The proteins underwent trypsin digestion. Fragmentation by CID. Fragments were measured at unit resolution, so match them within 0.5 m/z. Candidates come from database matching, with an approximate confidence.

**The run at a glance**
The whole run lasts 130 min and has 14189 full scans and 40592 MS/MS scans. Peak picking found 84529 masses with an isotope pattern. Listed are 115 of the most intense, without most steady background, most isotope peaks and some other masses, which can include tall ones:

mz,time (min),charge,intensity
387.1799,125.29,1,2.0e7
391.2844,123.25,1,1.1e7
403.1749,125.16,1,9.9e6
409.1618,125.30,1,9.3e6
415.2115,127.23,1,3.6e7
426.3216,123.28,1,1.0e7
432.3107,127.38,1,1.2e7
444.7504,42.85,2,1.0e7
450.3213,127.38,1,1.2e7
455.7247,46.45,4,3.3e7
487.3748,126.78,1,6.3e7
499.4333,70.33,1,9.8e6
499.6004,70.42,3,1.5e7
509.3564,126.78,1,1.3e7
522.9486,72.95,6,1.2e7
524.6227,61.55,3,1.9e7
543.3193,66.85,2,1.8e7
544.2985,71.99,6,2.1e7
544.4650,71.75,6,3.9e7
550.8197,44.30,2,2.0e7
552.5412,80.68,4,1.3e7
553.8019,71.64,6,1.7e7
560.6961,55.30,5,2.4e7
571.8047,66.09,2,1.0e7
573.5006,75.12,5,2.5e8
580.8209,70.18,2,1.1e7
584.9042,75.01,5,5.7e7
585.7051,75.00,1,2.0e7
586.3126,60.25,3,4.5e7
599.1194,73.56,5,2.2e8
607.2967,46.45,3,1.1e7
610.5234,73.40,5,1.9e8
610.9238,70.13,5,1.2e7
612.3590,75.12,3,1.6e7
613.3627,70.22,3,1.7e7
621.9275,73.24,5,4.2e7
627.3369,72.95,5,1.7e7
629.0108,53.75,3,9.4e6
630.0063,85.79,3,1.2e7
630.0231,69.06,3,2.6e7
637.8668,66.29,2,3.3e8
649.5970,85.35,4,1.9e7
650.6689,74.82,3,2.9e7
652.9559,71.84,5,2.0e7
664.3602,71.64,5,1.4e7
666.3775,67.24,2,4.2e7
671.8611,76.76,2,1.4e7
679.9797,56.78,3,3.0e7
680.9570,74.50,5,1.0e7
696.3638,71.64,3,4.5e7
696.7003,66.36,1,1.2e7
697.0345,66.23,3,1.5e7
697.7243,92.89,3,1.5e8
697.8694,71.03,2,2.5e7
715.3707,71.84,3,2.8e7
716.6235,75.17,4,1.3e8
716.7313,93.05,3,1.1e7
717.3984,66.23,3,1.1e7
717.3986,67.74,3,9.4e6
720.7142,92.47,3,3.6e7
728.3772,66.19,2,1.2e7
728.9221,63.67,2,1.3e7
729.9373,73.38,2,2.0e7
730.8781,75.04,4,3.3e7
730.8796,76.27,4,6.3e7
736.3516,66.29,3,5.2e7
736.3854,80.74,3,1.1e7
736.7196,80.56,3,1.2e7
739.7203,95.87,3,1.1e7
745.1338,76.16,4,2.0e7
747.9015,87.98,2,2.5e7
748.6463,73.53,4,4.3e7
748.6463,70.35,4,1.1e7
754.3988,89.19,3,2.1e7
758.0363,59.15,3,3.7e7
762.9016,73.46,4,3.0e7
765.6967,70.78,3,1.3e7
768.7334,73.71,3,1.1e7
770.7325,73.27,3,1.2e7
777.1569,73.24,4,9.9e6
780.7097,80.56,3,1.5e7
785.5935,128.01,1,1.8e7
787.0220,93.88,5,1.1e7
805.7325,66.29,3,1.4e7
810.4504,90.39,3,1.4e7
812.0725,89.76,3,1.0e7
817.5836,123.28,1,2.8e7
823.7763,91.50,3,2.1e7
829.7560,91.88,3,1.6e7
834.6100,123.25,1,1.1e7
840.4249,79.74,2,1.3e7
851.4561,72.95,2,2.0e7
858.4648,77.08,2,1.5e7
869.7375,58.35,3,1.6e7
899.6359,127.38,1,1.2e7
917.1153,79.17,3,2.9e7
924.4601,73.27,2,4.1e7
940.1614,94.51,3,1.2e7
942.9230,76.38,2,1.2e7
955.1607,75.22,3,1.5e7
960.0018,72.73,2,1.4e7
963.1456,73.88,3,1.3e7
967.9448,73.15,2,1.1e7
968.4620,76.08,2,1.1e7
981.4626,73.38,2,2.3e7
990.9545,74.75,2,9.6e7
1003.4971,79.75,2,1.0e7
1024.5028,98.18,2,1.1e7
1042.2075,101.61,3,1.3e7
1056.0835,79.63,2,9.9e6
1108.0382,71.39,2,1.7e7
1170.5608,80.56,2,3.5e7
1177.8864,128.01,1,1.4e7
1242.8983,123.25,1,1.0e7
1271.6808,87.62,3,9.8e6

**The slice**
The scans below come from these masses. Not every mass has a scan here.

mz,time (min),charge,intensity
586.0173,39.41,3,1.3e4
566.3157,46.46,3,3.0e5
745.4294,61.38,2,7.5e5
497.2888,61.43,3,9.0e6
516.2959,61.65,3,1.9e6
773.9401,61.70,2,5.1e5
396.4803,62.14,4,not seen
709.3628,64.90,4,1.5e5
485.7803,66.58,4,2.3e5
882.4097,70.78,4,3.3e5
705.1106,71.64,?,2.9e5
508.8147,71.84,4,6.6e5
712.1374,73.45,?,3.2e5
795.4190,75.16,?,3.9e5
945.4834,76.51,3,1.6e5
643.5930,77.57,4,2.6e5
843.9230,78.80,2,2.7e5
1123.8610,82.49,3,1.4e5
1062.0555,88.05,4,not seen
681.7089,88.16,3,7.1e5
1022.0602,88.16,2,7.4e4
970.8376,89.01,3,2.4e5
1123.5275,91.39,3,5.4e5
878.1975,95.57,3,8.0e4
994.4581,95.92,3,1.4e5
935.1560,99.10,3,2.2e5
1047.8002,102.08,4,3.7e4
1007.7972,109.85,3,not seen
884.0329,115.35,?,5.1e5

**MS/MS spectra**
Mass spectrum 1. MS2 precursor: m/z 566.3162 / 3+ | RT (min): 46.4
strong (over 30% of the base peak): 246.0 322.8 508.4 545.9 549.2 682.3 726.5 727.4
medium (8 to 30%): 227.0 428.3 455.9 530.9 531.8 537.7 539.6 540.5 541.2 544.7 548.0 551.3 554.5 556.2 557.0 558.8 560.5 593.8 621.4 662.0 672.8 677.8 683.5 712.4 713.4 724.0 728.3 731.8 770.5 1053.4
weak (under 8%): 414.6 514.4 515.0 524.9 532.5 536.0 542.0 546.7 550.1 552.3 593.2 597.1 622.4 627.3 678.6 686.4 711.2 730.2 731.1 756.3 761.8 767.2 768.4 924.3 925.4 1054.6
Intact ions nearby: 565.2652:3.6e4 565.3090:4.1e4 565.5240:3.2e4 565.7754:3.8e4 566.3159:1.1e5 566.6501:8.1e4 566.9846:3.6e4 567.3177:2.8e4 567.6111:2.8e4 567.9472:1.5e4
Peak assignments: {"y2": 246.0, "y4": 530.9, "y5^2": 322.8, "y10^2": 621.4, "y11^2": 677.8, "b6": 682.3, "b8": 924.3, "b9": 1053.4, "b11^2": 662.0, "b12^2": 726.5, "b13^2": 761.8, "y8^2 or b13^3": 508.4, "precursor-18^3": 560.5, "b9 13C": 1054.6}
Candidates:
  SRVLPELEEIREAR (0.99)

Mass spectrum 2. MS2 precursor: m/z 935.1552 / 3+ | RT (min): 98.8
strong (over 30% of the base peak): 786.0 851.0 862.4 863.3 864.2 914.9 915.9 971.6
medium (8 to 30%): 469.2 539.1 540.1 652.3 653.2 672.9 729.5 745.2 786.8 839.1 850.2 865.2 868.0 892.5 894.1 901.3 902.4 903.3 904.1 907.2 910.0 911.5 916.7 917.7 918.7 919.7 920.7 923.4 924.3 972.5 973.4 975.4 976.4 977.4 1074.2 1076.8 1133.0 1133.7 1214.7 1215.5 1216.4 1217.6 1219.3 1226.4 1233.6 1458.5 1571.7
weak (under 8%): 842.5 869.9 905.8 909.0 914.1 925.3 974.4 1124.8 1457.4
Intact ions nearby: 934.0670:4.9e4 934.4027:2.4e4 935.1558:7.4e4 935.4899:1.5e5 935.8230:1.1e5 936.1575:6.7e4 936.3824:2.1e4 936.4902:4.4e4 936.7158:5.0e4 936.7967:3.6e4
Peak assignments: {"y8": 862.4, "y17^2": 918.7, "y18^2": 975.4, "y23^2": 1217.6, "b13^2": 672.9, "b18^2": 923.4, "b19^2": 971.6, "y12-17": 1215.5, "b18-18^2": 914.1, "y12-17 13C": 1216.4}
Candidates:
  AVKALVSSVIDNFNIASDPLISDSGDR (0.90)

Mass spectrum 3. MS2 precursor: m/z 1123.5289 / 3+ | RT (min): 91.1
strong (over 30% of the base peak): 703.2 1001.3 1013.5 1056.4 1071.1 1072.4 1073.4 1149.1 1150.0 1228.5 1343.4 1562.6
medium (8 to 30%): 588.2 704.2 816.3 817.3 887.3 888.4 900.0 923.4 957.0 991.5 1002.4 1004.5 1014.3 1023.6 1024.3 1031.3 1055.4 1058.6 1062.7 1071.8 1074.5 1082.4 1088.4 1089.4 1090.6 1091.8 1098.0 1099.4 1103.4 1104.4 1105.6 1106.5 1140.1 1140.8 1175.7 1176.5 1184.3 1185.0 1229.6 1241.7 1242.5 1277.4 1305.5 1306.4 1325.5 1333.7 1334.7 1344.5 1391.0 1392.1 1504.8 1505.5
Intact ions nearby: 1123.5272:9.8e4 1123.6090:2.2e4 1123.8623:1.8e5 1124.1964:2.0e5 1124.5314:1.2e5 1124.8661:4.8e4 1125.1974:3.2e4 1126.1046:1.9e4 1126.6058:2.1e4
Peak assignments: {"y5": 588.2, "y6": 703.2, "y7": 816.3, "y8": 887.3, "y9": 1001.3, "y10": 1072.4, "y12": 1228.5, "y13": 1343.4, "y17^2": 923.4, "b15^2": 900.0, "b16^2": 957.0, "b17^2": 1013.5, "b18^2": 1071.1, "b19^2": 1099.4, "b20^2": 1149.1, "b21^2": 1184.3, "b22^2": 1241.7, "b23^2": 1277.4, "b24^2": 1333.7, "b25^2": 1391.0, "b27^2": 1504.8, "b28^2": 1562.6, "y10-17": 1055.4, "y13-18": 1325.5, "b17-18^2": 1004.5, "y6 13C": 704.2, "y7 13C": 817.3, "y8 13C": 888.4, "y9 13C": 1002.4, "y10 13C": 1073.4, "y12 13C": 1229.6, "y13 13C": 1344.5}
Candidates:
  VGPDTERIYDDDFFQNLDGVANALDNIDAR (0.99)

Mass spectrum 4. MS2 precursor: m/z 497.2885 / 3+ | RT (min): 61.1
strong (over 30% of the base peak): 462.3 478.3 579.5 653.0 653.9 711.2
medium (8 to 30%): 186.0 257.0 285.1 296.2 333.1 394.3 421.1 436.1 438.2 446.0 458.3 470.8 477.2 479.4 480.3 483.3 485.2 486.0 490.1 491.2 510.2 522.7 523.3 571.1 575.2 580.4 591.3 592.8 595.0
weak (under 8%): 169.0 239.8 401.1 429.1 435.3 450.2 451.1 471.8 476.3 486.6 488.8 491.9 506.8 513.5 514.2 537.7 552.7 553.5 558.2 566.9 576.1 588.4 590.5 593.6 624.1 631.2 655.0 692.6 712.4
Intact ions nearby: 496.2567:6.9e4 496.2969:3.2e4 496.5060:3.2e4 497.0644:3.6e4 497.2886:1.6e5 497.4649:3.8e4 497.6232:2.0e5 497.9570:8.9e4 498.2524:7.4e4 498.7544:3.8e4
Peak assignments: {"y3": 421.1, "y4": 478.3, "y5": 591.3, "y5^2": 296.2, "y7^2": 394.3, "y8^2": 458.3, "y9^2": 522.7, "y10^2": 579.5, "y11^2": 653.0, "b2": 186.0, "b3": 333.1, "b5": 575.2, "b9^2": 506.8, "y2-17": 257.0, "b2-17": 169.0, "b5-17": 558.2, "b5 13C": 576.1}
Candidates:
  ANFLEKPVLGFVR (0.99)

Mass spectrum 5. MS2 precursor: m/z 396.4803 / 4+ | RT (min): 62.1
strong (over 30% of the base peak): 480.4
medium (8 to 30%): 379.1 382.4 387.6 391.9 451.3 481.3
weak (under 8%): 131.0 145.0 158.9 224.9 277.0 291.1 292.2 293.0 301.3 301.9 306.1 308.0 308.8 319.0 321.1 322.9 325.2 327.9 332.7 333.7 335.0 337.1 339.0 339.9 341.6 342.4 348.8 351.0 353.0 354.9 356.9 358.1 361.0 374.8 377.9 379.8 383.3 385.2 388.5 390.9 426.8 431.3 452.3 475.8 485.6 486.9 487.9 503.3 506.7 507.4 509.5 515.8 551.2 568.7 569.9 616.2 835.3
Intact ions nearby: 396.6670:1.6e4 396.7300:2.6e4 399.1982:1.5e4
Peak assignments: none
Candidates: none found

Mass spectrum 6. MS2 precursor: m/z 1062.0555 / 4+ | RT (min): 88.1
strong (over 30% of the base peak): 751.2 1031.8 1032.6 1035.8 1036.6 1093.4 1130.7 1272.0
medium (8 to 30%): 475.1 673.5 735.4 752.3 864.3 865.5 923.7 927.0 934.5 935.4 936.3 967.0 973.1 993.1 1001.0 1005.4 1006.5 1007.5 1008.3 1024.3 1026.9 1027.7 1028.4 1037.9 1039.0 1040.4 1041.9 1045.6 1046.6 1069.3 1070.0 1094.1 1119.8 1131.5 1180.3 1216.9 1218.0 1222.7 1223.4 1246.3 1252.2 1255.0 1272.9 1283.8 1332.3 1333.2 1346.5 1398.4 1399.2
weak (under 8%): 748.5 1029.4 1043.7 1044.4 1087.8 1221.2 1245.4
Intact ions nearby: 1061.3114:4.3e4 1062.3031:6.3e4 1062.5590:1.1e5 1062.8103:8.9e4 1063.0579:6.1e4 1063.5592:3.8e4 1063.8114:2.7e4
Peak assignments: none
Candidates: unassigned

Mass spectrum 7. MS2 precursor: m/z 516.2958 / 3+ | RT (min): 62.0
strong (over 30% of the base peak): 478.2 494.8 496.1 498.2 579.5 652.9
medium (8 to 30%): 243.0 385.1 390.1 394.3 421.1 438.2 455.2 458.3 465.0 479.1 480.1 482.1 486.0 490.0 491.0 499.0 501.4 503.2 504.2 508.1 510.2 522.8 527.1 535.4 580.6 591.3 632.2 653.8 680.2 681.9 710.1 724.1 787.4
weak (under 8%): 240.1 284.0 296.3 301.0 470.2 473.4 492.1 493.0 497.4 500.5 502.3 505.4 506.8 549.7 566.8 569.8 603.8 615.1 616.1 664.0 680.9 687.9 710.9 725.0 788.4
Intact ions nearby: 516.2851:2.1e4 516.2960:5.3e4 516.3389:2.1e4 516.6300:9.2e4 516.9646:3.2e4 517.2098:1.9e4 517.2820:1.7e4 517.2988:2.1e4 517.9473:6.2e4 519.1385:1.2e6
Against scan 4, this peptide measures about 57.02 Da heavier. Recurring here: that scan's y4, y5, y7^2, y8^2, y9^2, y10^2 and y11^2. Moved by the same mass, divided by the ion's charge: that scan's b2 to 243.0, b3 to 390.1, b5 to 632.2, b9^2 to 535.4.
Peak assignments: {"y4": 478.2, "y5": 591.3, "y7": 787.4, "y7^2": 394.3, "y8^2": 458.3, "y9^2": 522.8, "y10^2": 579.5, "y11^2": 652.9, "y12^2": 710.1, "b2": 243.0, "b3": 390.1, "b4": 503.2, "b5": 632.2, "b9^2": 535.4, "y4 13C": 479.1}
Candidates:
  [Carbamidomethyl]-ANFLEKPVLGFVR (0.80)
  something unlisted (0.20)

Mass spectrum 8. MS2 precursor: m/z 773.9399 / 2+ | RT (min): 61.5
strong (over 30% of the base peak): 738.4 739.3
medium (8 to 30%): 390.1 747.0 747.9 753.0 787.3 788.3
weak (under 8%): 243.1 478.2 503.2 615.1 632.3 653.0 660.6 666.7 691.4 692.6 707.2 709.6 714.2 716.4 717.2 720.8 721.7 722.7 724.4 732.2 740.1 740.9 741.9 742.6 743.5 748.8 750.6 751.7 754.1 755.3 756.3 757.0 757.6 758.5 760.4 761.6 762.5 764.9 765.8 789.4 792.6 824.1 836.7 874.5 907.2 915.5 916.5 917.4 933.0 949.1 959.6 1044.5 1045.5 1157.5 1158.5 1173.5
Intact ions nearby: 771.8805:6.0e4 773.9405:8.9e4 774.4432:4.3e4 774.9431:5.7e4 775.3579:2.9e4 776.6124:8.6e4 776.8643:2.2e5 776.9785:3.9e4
Peak assignments: {"y4": 478.2, "y7": 787.3, "y8": 915.5, "y9": 1044.5, "y10": 1157.5, "b2": 243.1, "b3": 390.1, "b4": 503.2, "b5": 632.3, "b6": 760.4, "b5-17": 615.1, "y7 13C": 788.3, "y8 13C": 916.5, "y9 13C": 1045.5}
Candidates:
  [Carbamidomethyl]-ANFLEKPVLGFVR (0.30)
  something unlisted (0.70)

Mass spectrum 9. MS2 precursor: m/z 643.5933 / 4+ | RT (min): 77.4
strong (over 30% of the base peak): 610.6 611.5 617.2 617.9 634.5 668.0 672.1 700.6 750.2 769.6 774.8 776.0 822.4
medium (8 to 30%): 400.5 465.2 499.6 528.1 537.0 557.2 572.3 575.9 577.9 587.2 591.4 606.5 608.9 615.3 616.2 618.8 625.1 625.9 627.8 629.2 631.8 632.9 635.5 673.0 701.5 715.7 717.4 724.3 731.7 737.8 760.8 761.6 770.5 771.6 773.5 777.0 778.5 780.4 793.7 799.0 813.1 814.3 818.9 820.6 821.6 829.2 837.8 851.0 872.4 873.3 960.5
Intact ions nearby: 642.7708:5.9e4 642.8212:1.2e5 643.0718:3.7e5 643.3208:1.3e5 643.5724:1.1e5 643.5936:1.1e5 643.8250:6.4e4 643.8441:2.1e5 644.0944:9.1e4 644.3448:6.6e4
Peak assignments: {"y4": 572.3, "y6": 773.5, "y11^2": 700.6, "y12^2": 750.2, "y13^2": 778.5, "y14^2": 822.4, "b8^2": 465.2, "b7 or y7": 872.4}
Candidates:
  VFNHC[Carbamidomethyl]LTGSGVIDWLVSNK[Carbamidomethyl]LVR (0.30)
  [Carbamidomethyl]-VFNHC[Carbamidomethyl]LTGSGVIDWLVSNKLVR (0.20)
  VFNH[Carbamidomethyl]C[Carbamidomethyl]LTGSGVIDWLVSNKLVR (0.15)
  something unlisted (0.35)
The doubt is over which residue is modified.

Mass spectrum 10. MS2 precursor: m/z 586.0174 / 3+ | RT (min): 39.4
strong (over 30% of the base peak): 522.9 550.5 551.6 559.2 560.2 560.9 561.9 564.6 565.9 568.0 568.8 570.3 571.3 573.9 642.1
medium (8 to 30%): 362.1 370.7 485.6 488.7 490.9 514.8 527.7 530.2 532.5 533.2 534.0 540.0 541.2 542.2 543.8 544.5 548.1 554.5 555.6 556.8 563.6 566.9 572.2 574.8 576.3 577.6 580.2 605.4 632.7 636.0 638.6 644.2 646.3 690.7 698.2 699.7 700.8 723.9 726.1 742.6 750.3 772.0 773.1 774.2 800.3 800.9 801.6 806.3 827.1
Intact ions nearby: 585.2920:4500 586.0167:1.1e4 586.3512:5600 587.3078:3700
Peak assignments: {"y6": 646.3, "y12^2": 642.1, "y14^2": 772.0, "precursor-18^3": 580.2}
Candidates:
  [Carbamidomethyl]-VGFLKPVSPKPTSLTK (0.30)
  something unlisted (0.70)

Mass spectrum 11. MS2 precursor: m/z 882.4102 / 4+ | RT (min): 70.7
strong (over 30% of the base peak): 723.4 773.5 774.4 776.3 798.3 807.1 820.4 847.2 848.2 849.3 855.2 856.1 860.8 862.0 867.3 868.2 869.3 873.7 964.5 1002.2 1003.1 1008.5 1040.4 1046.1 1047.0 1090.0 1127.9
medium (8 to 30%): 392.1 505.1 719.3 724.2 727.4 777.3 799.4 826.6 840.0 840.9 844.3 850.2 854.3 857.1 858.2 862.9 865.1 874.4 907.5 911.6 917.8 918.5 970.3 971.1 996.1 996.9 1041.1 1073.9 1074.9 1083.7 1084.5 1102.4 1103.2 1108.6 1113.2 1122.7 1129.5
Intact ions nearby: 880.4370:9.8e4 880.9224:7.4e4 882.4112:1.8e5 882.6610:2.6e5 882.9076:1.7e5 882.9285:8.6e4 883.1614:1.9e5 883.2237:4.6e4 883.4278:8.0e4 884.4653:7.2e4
Peak assignments: {"y3": 392.1, "y4": 505.1, "y6": 719.3, "y7": 776.3, "y8": 907.5, "y9": 964.5, "y11": 1108.6, "b14^2": 856.1, "b18^2": 1073.9, "b21^3": 773.5, "b24^3": 855.2, "b29^3 or b17-18^2": 1008.5, "y7 13C": 777.3}
Candidates:
  RESESC[Carbamidomethyl]DC[Carbamidomethyl]LQGFQIVHSLGGGTGSGMGTLLMNK (0.90)

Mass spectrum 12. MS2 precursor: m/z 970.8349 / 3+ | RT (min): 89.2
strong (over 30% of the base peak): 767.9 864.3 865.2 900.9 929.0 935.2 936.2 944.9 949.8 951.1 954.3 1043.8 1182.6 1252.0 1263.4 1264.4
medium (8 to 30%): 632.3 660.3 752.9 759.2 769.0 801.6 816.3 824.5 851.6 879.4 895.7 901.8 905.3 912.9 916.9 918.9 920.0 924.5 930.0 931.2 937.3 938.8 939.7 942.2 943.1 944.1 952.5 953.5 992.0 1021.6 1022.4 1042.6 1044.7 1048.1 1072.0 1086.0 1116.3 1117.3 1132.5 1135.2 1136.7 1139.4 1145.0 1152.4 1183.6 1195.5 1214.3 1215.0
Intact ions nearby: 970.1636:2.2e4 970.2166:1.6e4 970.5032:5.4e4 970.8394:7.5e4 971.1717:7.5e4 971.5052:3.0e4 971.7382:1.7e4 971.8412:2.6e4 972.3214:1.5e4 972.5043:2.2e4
Peak assignments: {"y7": 759.2, "y8": 816.3, "y14^2": 767.9, "y16^2": 864.3, "y17^2": 929.0, "y19^2": 1021.6, "y21^2": 1135.2, "b11": 1182.6, "b24-18^2": 1252.0, "b11 13C": 1183.6}
Candidates:
  AEITLLVQGQEPPGFWDVLGGEPSEIK via the M+1 peak (0.20)
  AEITLLVQ[Deamidated]GQEPPGFWDVLGGEPSEIK (0.10)
  something unlisted (0.70)

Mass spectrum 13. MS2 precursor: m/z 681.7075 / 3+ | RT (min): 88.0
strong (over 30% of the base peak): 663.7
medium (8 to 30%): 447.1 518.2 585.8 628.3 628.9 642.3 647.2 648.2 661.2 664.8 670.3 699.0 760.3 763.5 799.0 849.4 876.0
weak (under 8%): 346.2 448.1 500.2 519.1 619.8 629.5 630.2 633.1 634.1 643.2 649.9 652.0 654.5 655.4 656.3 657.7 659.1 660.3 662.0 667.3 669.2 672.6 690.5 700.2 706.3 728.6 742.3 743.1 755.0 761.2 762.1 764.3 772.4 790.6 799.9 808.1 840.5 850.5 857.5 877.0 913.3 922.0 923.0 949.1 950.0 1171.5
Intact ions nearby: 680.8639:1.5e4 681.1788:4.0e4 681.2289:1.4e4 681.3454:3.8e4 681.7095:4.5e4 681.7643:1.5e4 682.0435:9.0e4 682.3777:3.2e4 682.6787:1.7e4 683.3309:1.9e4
Peak assignments: {"y3": 346.2, "y4": 447.1, "y5": 518.2, "y6": 647.2, "y7": 760.3, "y13^2": 772.4, "y14^2": 808.1, "y15^2": 857.5, "y16^2": 922.0, "b8": 913.3, "b10^2": 585.8, "b11^2": 642.3, "b12^2": 699.0, "b15^2": 849.4, "b17^2": 949.1, "y7-18": 742.3, "b16-18^2": 876.0, "b13^2 or y13-18^2": 763.5, "b14^2 or y14-18^2": 799.0, "y4 13C": 448.1, "y5 13C": 519.1, "y6 13C": 648.2, "y7-18 13C": 743.1, "y7 13C": 761.2}
Candidates:
  LSEVANLWKELLEATAQK (0.99)

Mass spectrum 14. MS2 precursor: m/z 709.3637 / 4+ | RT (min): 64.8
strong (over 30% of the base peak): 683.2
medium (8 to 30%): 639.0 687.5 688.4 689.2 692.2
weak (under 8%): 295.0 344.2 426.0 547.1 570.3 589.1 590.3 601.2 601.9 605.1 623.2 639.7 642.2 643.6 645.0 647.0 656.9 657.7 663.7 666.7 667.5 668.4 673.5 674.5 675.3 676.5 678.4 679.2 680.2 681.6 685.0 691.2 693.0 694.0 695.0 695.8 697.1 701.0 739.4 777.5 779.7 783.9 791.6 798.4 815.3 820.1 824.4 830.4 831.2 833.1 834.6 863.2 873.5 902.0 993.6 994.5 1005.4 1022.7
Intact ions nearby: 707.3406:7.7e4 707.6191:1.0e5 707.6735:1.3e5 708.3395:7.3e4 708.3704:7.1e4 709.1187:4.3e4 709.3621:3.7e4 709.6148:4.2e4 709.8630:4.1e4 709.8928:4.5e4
Peak assignments: {"y6": 590.3, "y7": 687.5, "y8": 815.3, "y13^2": 683.2, "y14^2": 739.4, "b5": 642.2, "y7 13C": 688.4}
Candidates:
  [Carbamidomethyl]-NRQEGLMISASLLSEGYLQPAGDLSK (0.30)
  something unlisted (0.70)

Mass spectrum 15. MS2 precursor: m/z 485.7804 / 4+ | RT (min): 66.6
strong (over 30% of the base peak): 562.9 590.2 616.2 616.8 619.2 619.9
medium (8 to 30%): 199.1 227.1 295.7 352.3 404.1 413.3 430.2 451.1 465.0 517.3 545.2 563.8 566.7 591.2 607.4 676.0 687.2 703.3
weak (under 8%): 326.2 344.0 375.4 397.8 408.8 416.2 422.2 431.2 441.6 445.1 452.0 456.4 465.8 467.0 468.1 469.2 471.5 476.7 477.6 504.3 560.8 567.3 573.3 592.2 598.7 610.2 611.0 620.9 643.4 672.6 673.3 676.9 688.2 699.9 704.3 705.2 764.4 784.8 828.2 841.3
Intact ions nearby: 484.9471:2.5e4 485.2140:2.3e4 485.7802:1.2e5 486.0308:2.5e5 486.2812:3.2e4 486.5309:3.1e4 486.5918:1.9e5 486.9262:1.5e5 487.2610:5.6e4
Peak assignments: {"y4": 430.2, "y5": 590.2, "y5^2": 295.7, "y6": 703.3, "y6^2": 352.3, "y13^2": 764.4, "b9^2": 562.9, "b10^2": 619.2, "b11^2": 676.0, "b11^3": 451.1, "y5 13C": 591.2, "y6 13C": 704.3}
Candidates:
  [Carbamidomethyl]-IKNPTRVEEIIC[Carbamidomethyl]GLIK (0.70)
  something unlisted (0.30)

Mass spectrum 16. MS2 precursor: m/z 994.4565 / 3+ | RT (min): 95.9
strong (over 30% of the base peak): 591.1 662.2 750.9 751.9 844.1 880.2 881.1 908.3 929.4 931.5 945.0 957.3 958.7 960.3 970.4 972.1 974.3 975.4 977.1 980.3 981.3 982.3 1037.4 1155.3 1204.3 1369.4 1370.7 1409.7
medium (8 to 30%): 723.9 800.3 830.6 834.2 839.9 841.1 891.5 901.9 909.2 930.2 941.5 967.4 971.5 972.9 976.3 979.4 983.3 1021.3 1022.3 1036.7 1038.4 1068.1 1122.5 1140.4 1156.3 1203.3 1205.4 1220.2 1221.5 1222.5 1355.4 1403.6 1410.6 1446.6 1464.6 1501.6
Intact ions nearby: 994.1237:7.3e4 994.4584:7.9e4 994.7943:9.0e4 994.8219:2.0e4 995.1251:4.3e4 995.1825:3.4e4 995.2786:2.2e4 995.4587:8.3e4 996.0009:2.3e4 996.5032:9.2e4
Peak assignments: {"y5": 591.1, "y6": 662.2, "y8": 834.2, "y9": 981.3, "y10": 1068.1, "y11": 1155.3, "y16^2": 880.2, "y18^2": 980.3, "y19^2": 1037.4, "b8": 908.3, "b9": 1021.3, "b10": 1122.5, "b11": 1221.5, "b15^2": 839.9, "b17^2": 957.3, "b26^2": 1403.6, "b8 13C": 909.2, "y9 13C": 982.3, "b9 13C": 1022.3, "y11 13C": 1156.3, "b11 13C": 1222.5}
Candidates:
  YDQATDTILTVTENIFSSM[Oxidation]GDAGEMVR via the M+1 peak (0.90)

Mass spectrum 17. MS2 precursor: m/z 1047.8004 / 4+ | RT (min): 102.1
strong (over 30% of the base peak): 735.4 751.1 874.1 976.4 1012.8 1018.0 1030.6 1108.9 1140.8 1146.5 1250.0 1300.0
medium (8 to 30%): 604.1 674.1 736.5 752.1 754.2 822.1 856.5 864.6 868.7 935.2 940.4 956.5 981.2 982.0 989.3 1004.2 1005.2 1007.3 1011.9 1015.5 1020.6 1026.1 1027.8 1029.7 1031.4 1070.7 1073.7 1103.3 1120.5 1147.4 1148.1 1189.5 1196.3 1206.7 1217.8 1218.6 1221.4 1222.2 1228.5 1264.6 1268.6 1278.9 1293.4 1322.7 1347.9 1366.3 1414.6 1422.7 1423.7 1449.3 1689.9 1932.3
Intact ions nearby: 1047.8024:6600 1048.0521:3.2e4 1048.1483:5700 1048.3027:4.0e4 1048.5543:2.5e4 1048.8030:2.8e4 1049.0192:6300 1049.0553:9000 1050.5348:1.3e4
Peak assignments: {"y5": 604.1, "y6": 751.1, "y7": 864.6, "y8": 935.2, "y16^2": 874.1, "y29^3": 1070.7, "b17^2": 868.7, "b19^2": 976.4, "b23^2": 1221.4, "b27^2": 1422.7, "y9-17": 989.3, "b8-18": 735.4, "y6 13C": 752.1}
Candidates:
  AVAALLTIPEAEKSPLMSEFQSQISSNPELAAIFESIQK (0.90)

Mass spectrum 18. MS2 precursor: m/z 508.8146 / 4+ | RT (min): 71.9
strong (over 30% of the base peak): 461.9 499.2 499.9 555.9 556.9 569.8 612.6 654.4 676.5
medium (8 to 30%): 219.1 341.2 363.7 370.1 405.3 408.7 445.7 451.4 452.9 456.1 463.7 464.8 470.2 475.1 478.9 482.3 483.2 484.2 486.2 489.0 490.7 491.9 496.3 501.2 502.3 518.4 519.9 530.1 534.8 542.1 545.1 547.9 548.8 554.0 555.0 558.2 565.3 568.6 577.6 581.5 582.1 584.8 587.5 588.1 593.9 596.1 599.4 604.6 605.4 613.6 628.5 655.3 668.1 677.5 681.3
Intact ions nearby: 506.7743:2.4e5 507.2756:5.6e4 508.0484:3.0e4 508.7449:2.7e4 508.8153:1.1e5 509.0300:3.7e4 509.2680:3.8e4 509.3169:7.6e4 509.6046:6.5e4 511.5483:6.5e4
Peak assignments: {"y8^2": 499.2, "y9^2": 555.9, "y10^2": 612.6, "y11^2": 676.5, "b3": 370.1, "b6": 681.3, "b8^2": 461.9, "b9^2": 518.4, "b10^2": 554.0}
Candidates:
  KQLPDVQLLAQQLLLRR (0.90)

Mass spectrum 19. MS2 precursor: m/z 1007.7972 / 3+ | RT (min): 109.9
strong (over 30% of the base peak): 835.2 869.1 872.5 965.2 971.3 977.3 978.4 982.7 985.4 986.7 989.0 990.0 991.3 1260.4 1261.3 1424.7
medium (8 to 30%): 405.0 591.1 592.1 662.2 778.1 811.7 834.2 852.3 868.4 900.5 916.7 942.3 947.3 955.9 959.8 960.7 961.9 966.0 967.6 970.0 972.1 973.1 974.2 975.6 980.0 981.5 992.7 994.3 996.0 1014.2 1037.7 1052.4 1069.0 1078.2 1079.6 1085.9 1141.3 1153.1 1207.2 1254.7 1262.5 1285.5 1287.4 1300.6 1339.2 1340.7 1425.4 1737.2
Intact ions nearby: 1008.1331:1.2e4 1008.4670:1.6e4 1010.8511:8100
Peak assignments: {"y3": 405.0, "y5": 591.1, "y6": 662.2, "y8": 834.2, "y10": 1052.4, "y16^2": 872.5, "b7": 852.3, "b9": 1078.2, "b14^2": 811.7, "b15^2": 868.4, "b16^2": 942.3, "b17^2": 985.4, "b7-17": 835.2, "b11-18": 1260.4, "b8-18 or y9-18": 947.3, "y9 or b8": 965.2, "b11-18 13C": 1261.3}
Candidates:
  [Carbamidomethyl]-YDQATDTILTVTENIFSSMGDAGEMVR (0.35)
  something unlisted (0.65)

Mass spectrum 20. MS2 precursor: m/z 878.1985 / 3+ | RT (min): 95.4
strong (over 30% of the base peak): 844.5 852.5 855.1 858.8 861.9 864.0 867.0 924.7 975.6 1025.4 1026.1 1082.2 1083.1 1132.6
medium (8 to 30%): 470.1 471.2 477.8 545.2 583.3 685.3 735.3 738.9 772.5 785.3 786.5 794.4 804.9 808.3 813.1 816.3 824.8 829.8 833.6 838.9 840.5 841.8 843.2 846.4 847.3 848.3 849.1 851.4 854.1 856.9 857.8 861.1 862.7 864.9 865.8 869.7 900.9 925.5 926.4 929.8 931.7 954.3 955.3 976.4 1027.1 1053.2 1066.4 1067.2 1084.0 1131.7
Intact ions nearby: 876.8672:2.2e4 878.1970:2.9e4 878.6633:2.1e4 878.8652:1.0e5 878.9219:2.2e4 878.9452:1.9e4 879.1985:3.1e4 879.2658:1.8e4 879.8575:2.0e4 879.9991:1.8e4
Peak assignments: {"y8": 844.5, "y18^2": 924.7, "y20^2": 1025.4, "y21^2": 1082.2, "y22^2": 1131.7, "b5": 470.1, "b6": 583.3, "b8": 785.3, "b11": 1066.4, "b17^2": 846.4, "b11 13C": 1067.2}
Candidates:
  SGLLVLTTPLATLAARLPPILTSASR (0.85)
  something unlisted (0.15)

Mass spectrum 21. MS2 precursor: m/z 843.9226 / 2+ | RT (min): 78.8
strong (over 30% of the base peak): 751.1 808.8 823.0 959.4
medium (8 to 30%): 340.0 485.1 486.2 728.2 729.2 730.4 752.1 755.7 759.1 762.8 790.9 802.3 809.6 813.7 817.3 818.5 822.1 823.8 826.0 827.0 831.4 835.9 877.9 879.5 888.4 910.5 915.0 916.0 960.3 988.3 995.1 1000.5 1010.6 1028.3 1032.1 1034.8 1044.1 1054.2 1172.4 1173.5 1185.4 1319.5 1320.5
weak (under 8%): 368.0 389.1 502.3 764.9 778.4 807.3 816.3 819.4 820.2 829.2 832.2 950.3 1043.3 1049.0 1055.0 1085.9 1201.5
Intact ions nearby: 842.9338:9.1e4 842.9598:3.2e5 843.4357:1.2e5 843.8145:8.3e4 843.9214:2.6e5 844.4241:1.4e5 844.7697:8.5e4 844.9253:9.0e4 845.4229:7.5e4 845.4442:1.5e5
Peak assignments: {"y3": 389.1, "y4": 502.3, "y8": 888.4, "y9": 959.4, "y11": 1172.4, "y12": 1319.5, "b2": 368.0, "b5": 728.2, "b8": 1043.3, "b10": 1185.4, "y4-17": 485.1, "a2": 340.0, "b5 13C": 729.2, "y9 13C": 960.3, "y11 13C": 1173.5, "y12 13C": 1320.5}
Candidates:
  [Carbamidomethyl]-YFFNVADEAALLEK (0.35)
  something unlisted (0.65)

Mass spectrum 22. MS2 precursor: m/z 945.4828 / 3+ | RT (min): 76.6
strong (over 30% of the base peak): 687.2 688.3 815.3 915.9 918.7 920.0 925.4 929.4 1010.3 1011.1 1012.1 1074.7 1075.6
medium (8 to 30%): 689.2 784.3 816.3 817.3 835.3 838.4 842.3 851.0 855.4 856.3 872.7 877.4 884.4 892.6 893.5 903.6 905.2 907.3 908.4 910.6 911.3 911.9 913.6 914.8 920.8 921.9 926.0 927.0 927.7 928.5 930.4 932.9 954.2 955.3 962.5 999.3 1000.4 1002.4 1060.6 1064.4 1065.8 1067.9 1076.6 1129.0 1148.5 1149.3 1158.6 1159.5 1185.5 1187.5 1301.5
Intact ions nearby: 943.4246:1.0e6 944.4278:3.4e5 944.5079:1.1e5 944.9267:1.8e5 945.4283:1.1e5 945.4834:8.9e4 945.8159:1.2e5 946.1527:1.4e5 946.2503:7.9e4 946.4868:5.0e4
Peak assignments: {"y7": 687.2, "y8": 815.3, "y9": 928.5, "y11": 1148.5, "y18^2": 918.7, "b8": 999.3, "b16^2": 872.7, "b17^2": 954.2, "b18^2": 1010.3, "b19^2": 1074.7, "b21^2": 1158.6, "y7 13C": 688.3, "y8 13C": 816.3}
Candidates:
  [Carbamidomethyl]-NRQEGLMISASLLSEGYLQPAGDLSK (0.20)
  NRQEGLMISASLLSE[Carbamidomethyl]GYLQPAGDLSK (0.10)
  NRQEGLM[Carbamidomethyl]ISASLLSEGYLQPAGDLSK (0.05)
  something unlisted (0.65)
The doubt is over which residue is modified.

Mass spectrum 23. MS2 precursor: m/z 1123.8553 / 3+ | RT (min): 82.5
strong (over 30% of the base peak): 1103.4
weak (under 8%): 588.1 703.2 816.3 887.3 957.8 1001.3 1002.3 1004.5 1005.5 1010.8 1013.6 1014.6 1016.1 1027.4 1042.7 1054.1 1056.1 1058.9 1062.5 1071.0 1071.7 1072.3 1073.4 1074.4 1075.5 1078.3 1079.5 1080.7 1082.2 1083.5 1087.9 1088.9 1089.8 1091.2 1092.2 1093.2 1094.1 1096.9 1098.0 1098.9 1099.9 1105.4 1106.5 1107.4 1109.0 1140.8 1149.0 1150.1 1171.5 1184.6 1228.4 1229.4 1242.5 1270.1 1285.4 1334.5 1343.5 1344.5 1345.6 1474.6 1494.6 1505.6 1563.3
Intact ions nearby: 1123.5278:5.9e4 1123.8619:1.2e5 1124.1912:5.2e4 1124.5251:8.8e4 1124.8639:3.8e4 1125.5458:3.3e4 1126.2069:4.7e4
Peak assignments: {"y26^3": 1001.3, "b18^2": 1071.0, "b20^2": 1149.0, "y20-18^2": 1103.4}
Candidates:
  VGPDTERIYDDDFFQNLDGVAN[Deamidated]ALDNIDAR (0.40)
  VGPDTERIYDDDFFQN[Deamidated]LDGVANALDNIDAR (0.20)
  VGPDTERIYDDDFFQ[Deamidated]NLDGVANALDNIDAR (0.15)
  VGPDTERIYDDDFFQNLDGVANALDNIDAR via the M+1 peak (0.10)
  something unlisted (0.15)

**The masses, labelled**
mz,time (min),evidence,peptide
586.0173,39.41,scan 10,[Carbamidomethyl]-VGFLKPVSPKPTSLTK (only a guess)
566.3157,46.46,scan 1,SRVLPELEEIREAR
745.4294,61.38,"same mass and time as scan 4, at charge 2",ANFLEKPVLGFVR
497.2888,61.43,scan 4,ANFLEKPVLGFVR
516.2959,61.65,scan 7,[Carbamidomethyl]-ANFLEKPVLGFVR (uncertain)
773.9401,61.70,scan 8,[Carbamidomethyl]-ANFLEKPVLGFVR (only a guess)
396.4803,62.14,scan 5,not assigned
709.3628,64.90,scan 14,[Carbamidomethyl]-NRQEGLMISASLLSEGYLQPAGDLSK (only a guess)
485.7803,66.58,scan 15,[Carbamidomethyl]-IKNPTRVEEIIC[Carbamidomethyl]GLIK (uncertain)
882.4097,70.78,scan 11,RESESC[Carbamidomethyl]DC[Carbamidomethyl]LQGFQIVHSLGGGTGSGMGTLLMNK
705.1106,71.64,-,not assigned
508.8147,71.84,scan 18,KQLPDVQLLAQQLLLRR
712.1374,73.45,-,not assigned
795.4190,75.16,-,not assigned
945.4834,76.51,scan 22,[Carbamidomethyl]-NRQEGLMISASLLSEGYLQPAGDLSK (only a guess)
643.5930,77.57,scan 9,VFNHC[Carbamidomethyl]LTGSGVIDWLVSNK[Carbamidomethyl]LVR (only a guess)
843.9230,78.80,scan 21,[Carbamidomethyl]-YFFNVADEAALLEK (only a guess)
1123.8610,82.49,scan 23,VGPDTERIYDDDFFQNLDGVAN[Deamidated]ALDNIDAR (modification uncertain)
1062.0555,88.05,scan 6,not assigned
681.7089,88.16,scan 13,LSEVANLWKELLEATAQK
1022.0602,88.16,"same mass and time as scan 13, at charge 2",LSEVANLWKELLEATAQK
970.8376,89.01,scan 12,AEITLLVQGQEPPGFWDVLGGEPSEIK via the M+1 peak (only a guess)
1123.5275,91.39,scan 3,VGPDTERIYDDDFFQNLDGVANALDNIDAR
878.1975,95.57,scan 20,SGLLVLTTPLATLAARLPPILTSASR
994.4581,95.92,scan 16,YDQATDTILTVTENIFSSM[Oxidation]GDAGEMVR via the M+1 peak
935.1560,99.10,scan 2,AVKALVSSVIDNFNIASDPLISDSGDR
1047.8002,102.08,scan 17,AVAALLTIPEAEKSPLMSEFQSQISSNPELAAIFESIQK
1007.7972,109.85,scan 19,[Carbamidomethyl]-YDQATDTILTVTENIFSSMGDAGEMVR (only a guess)
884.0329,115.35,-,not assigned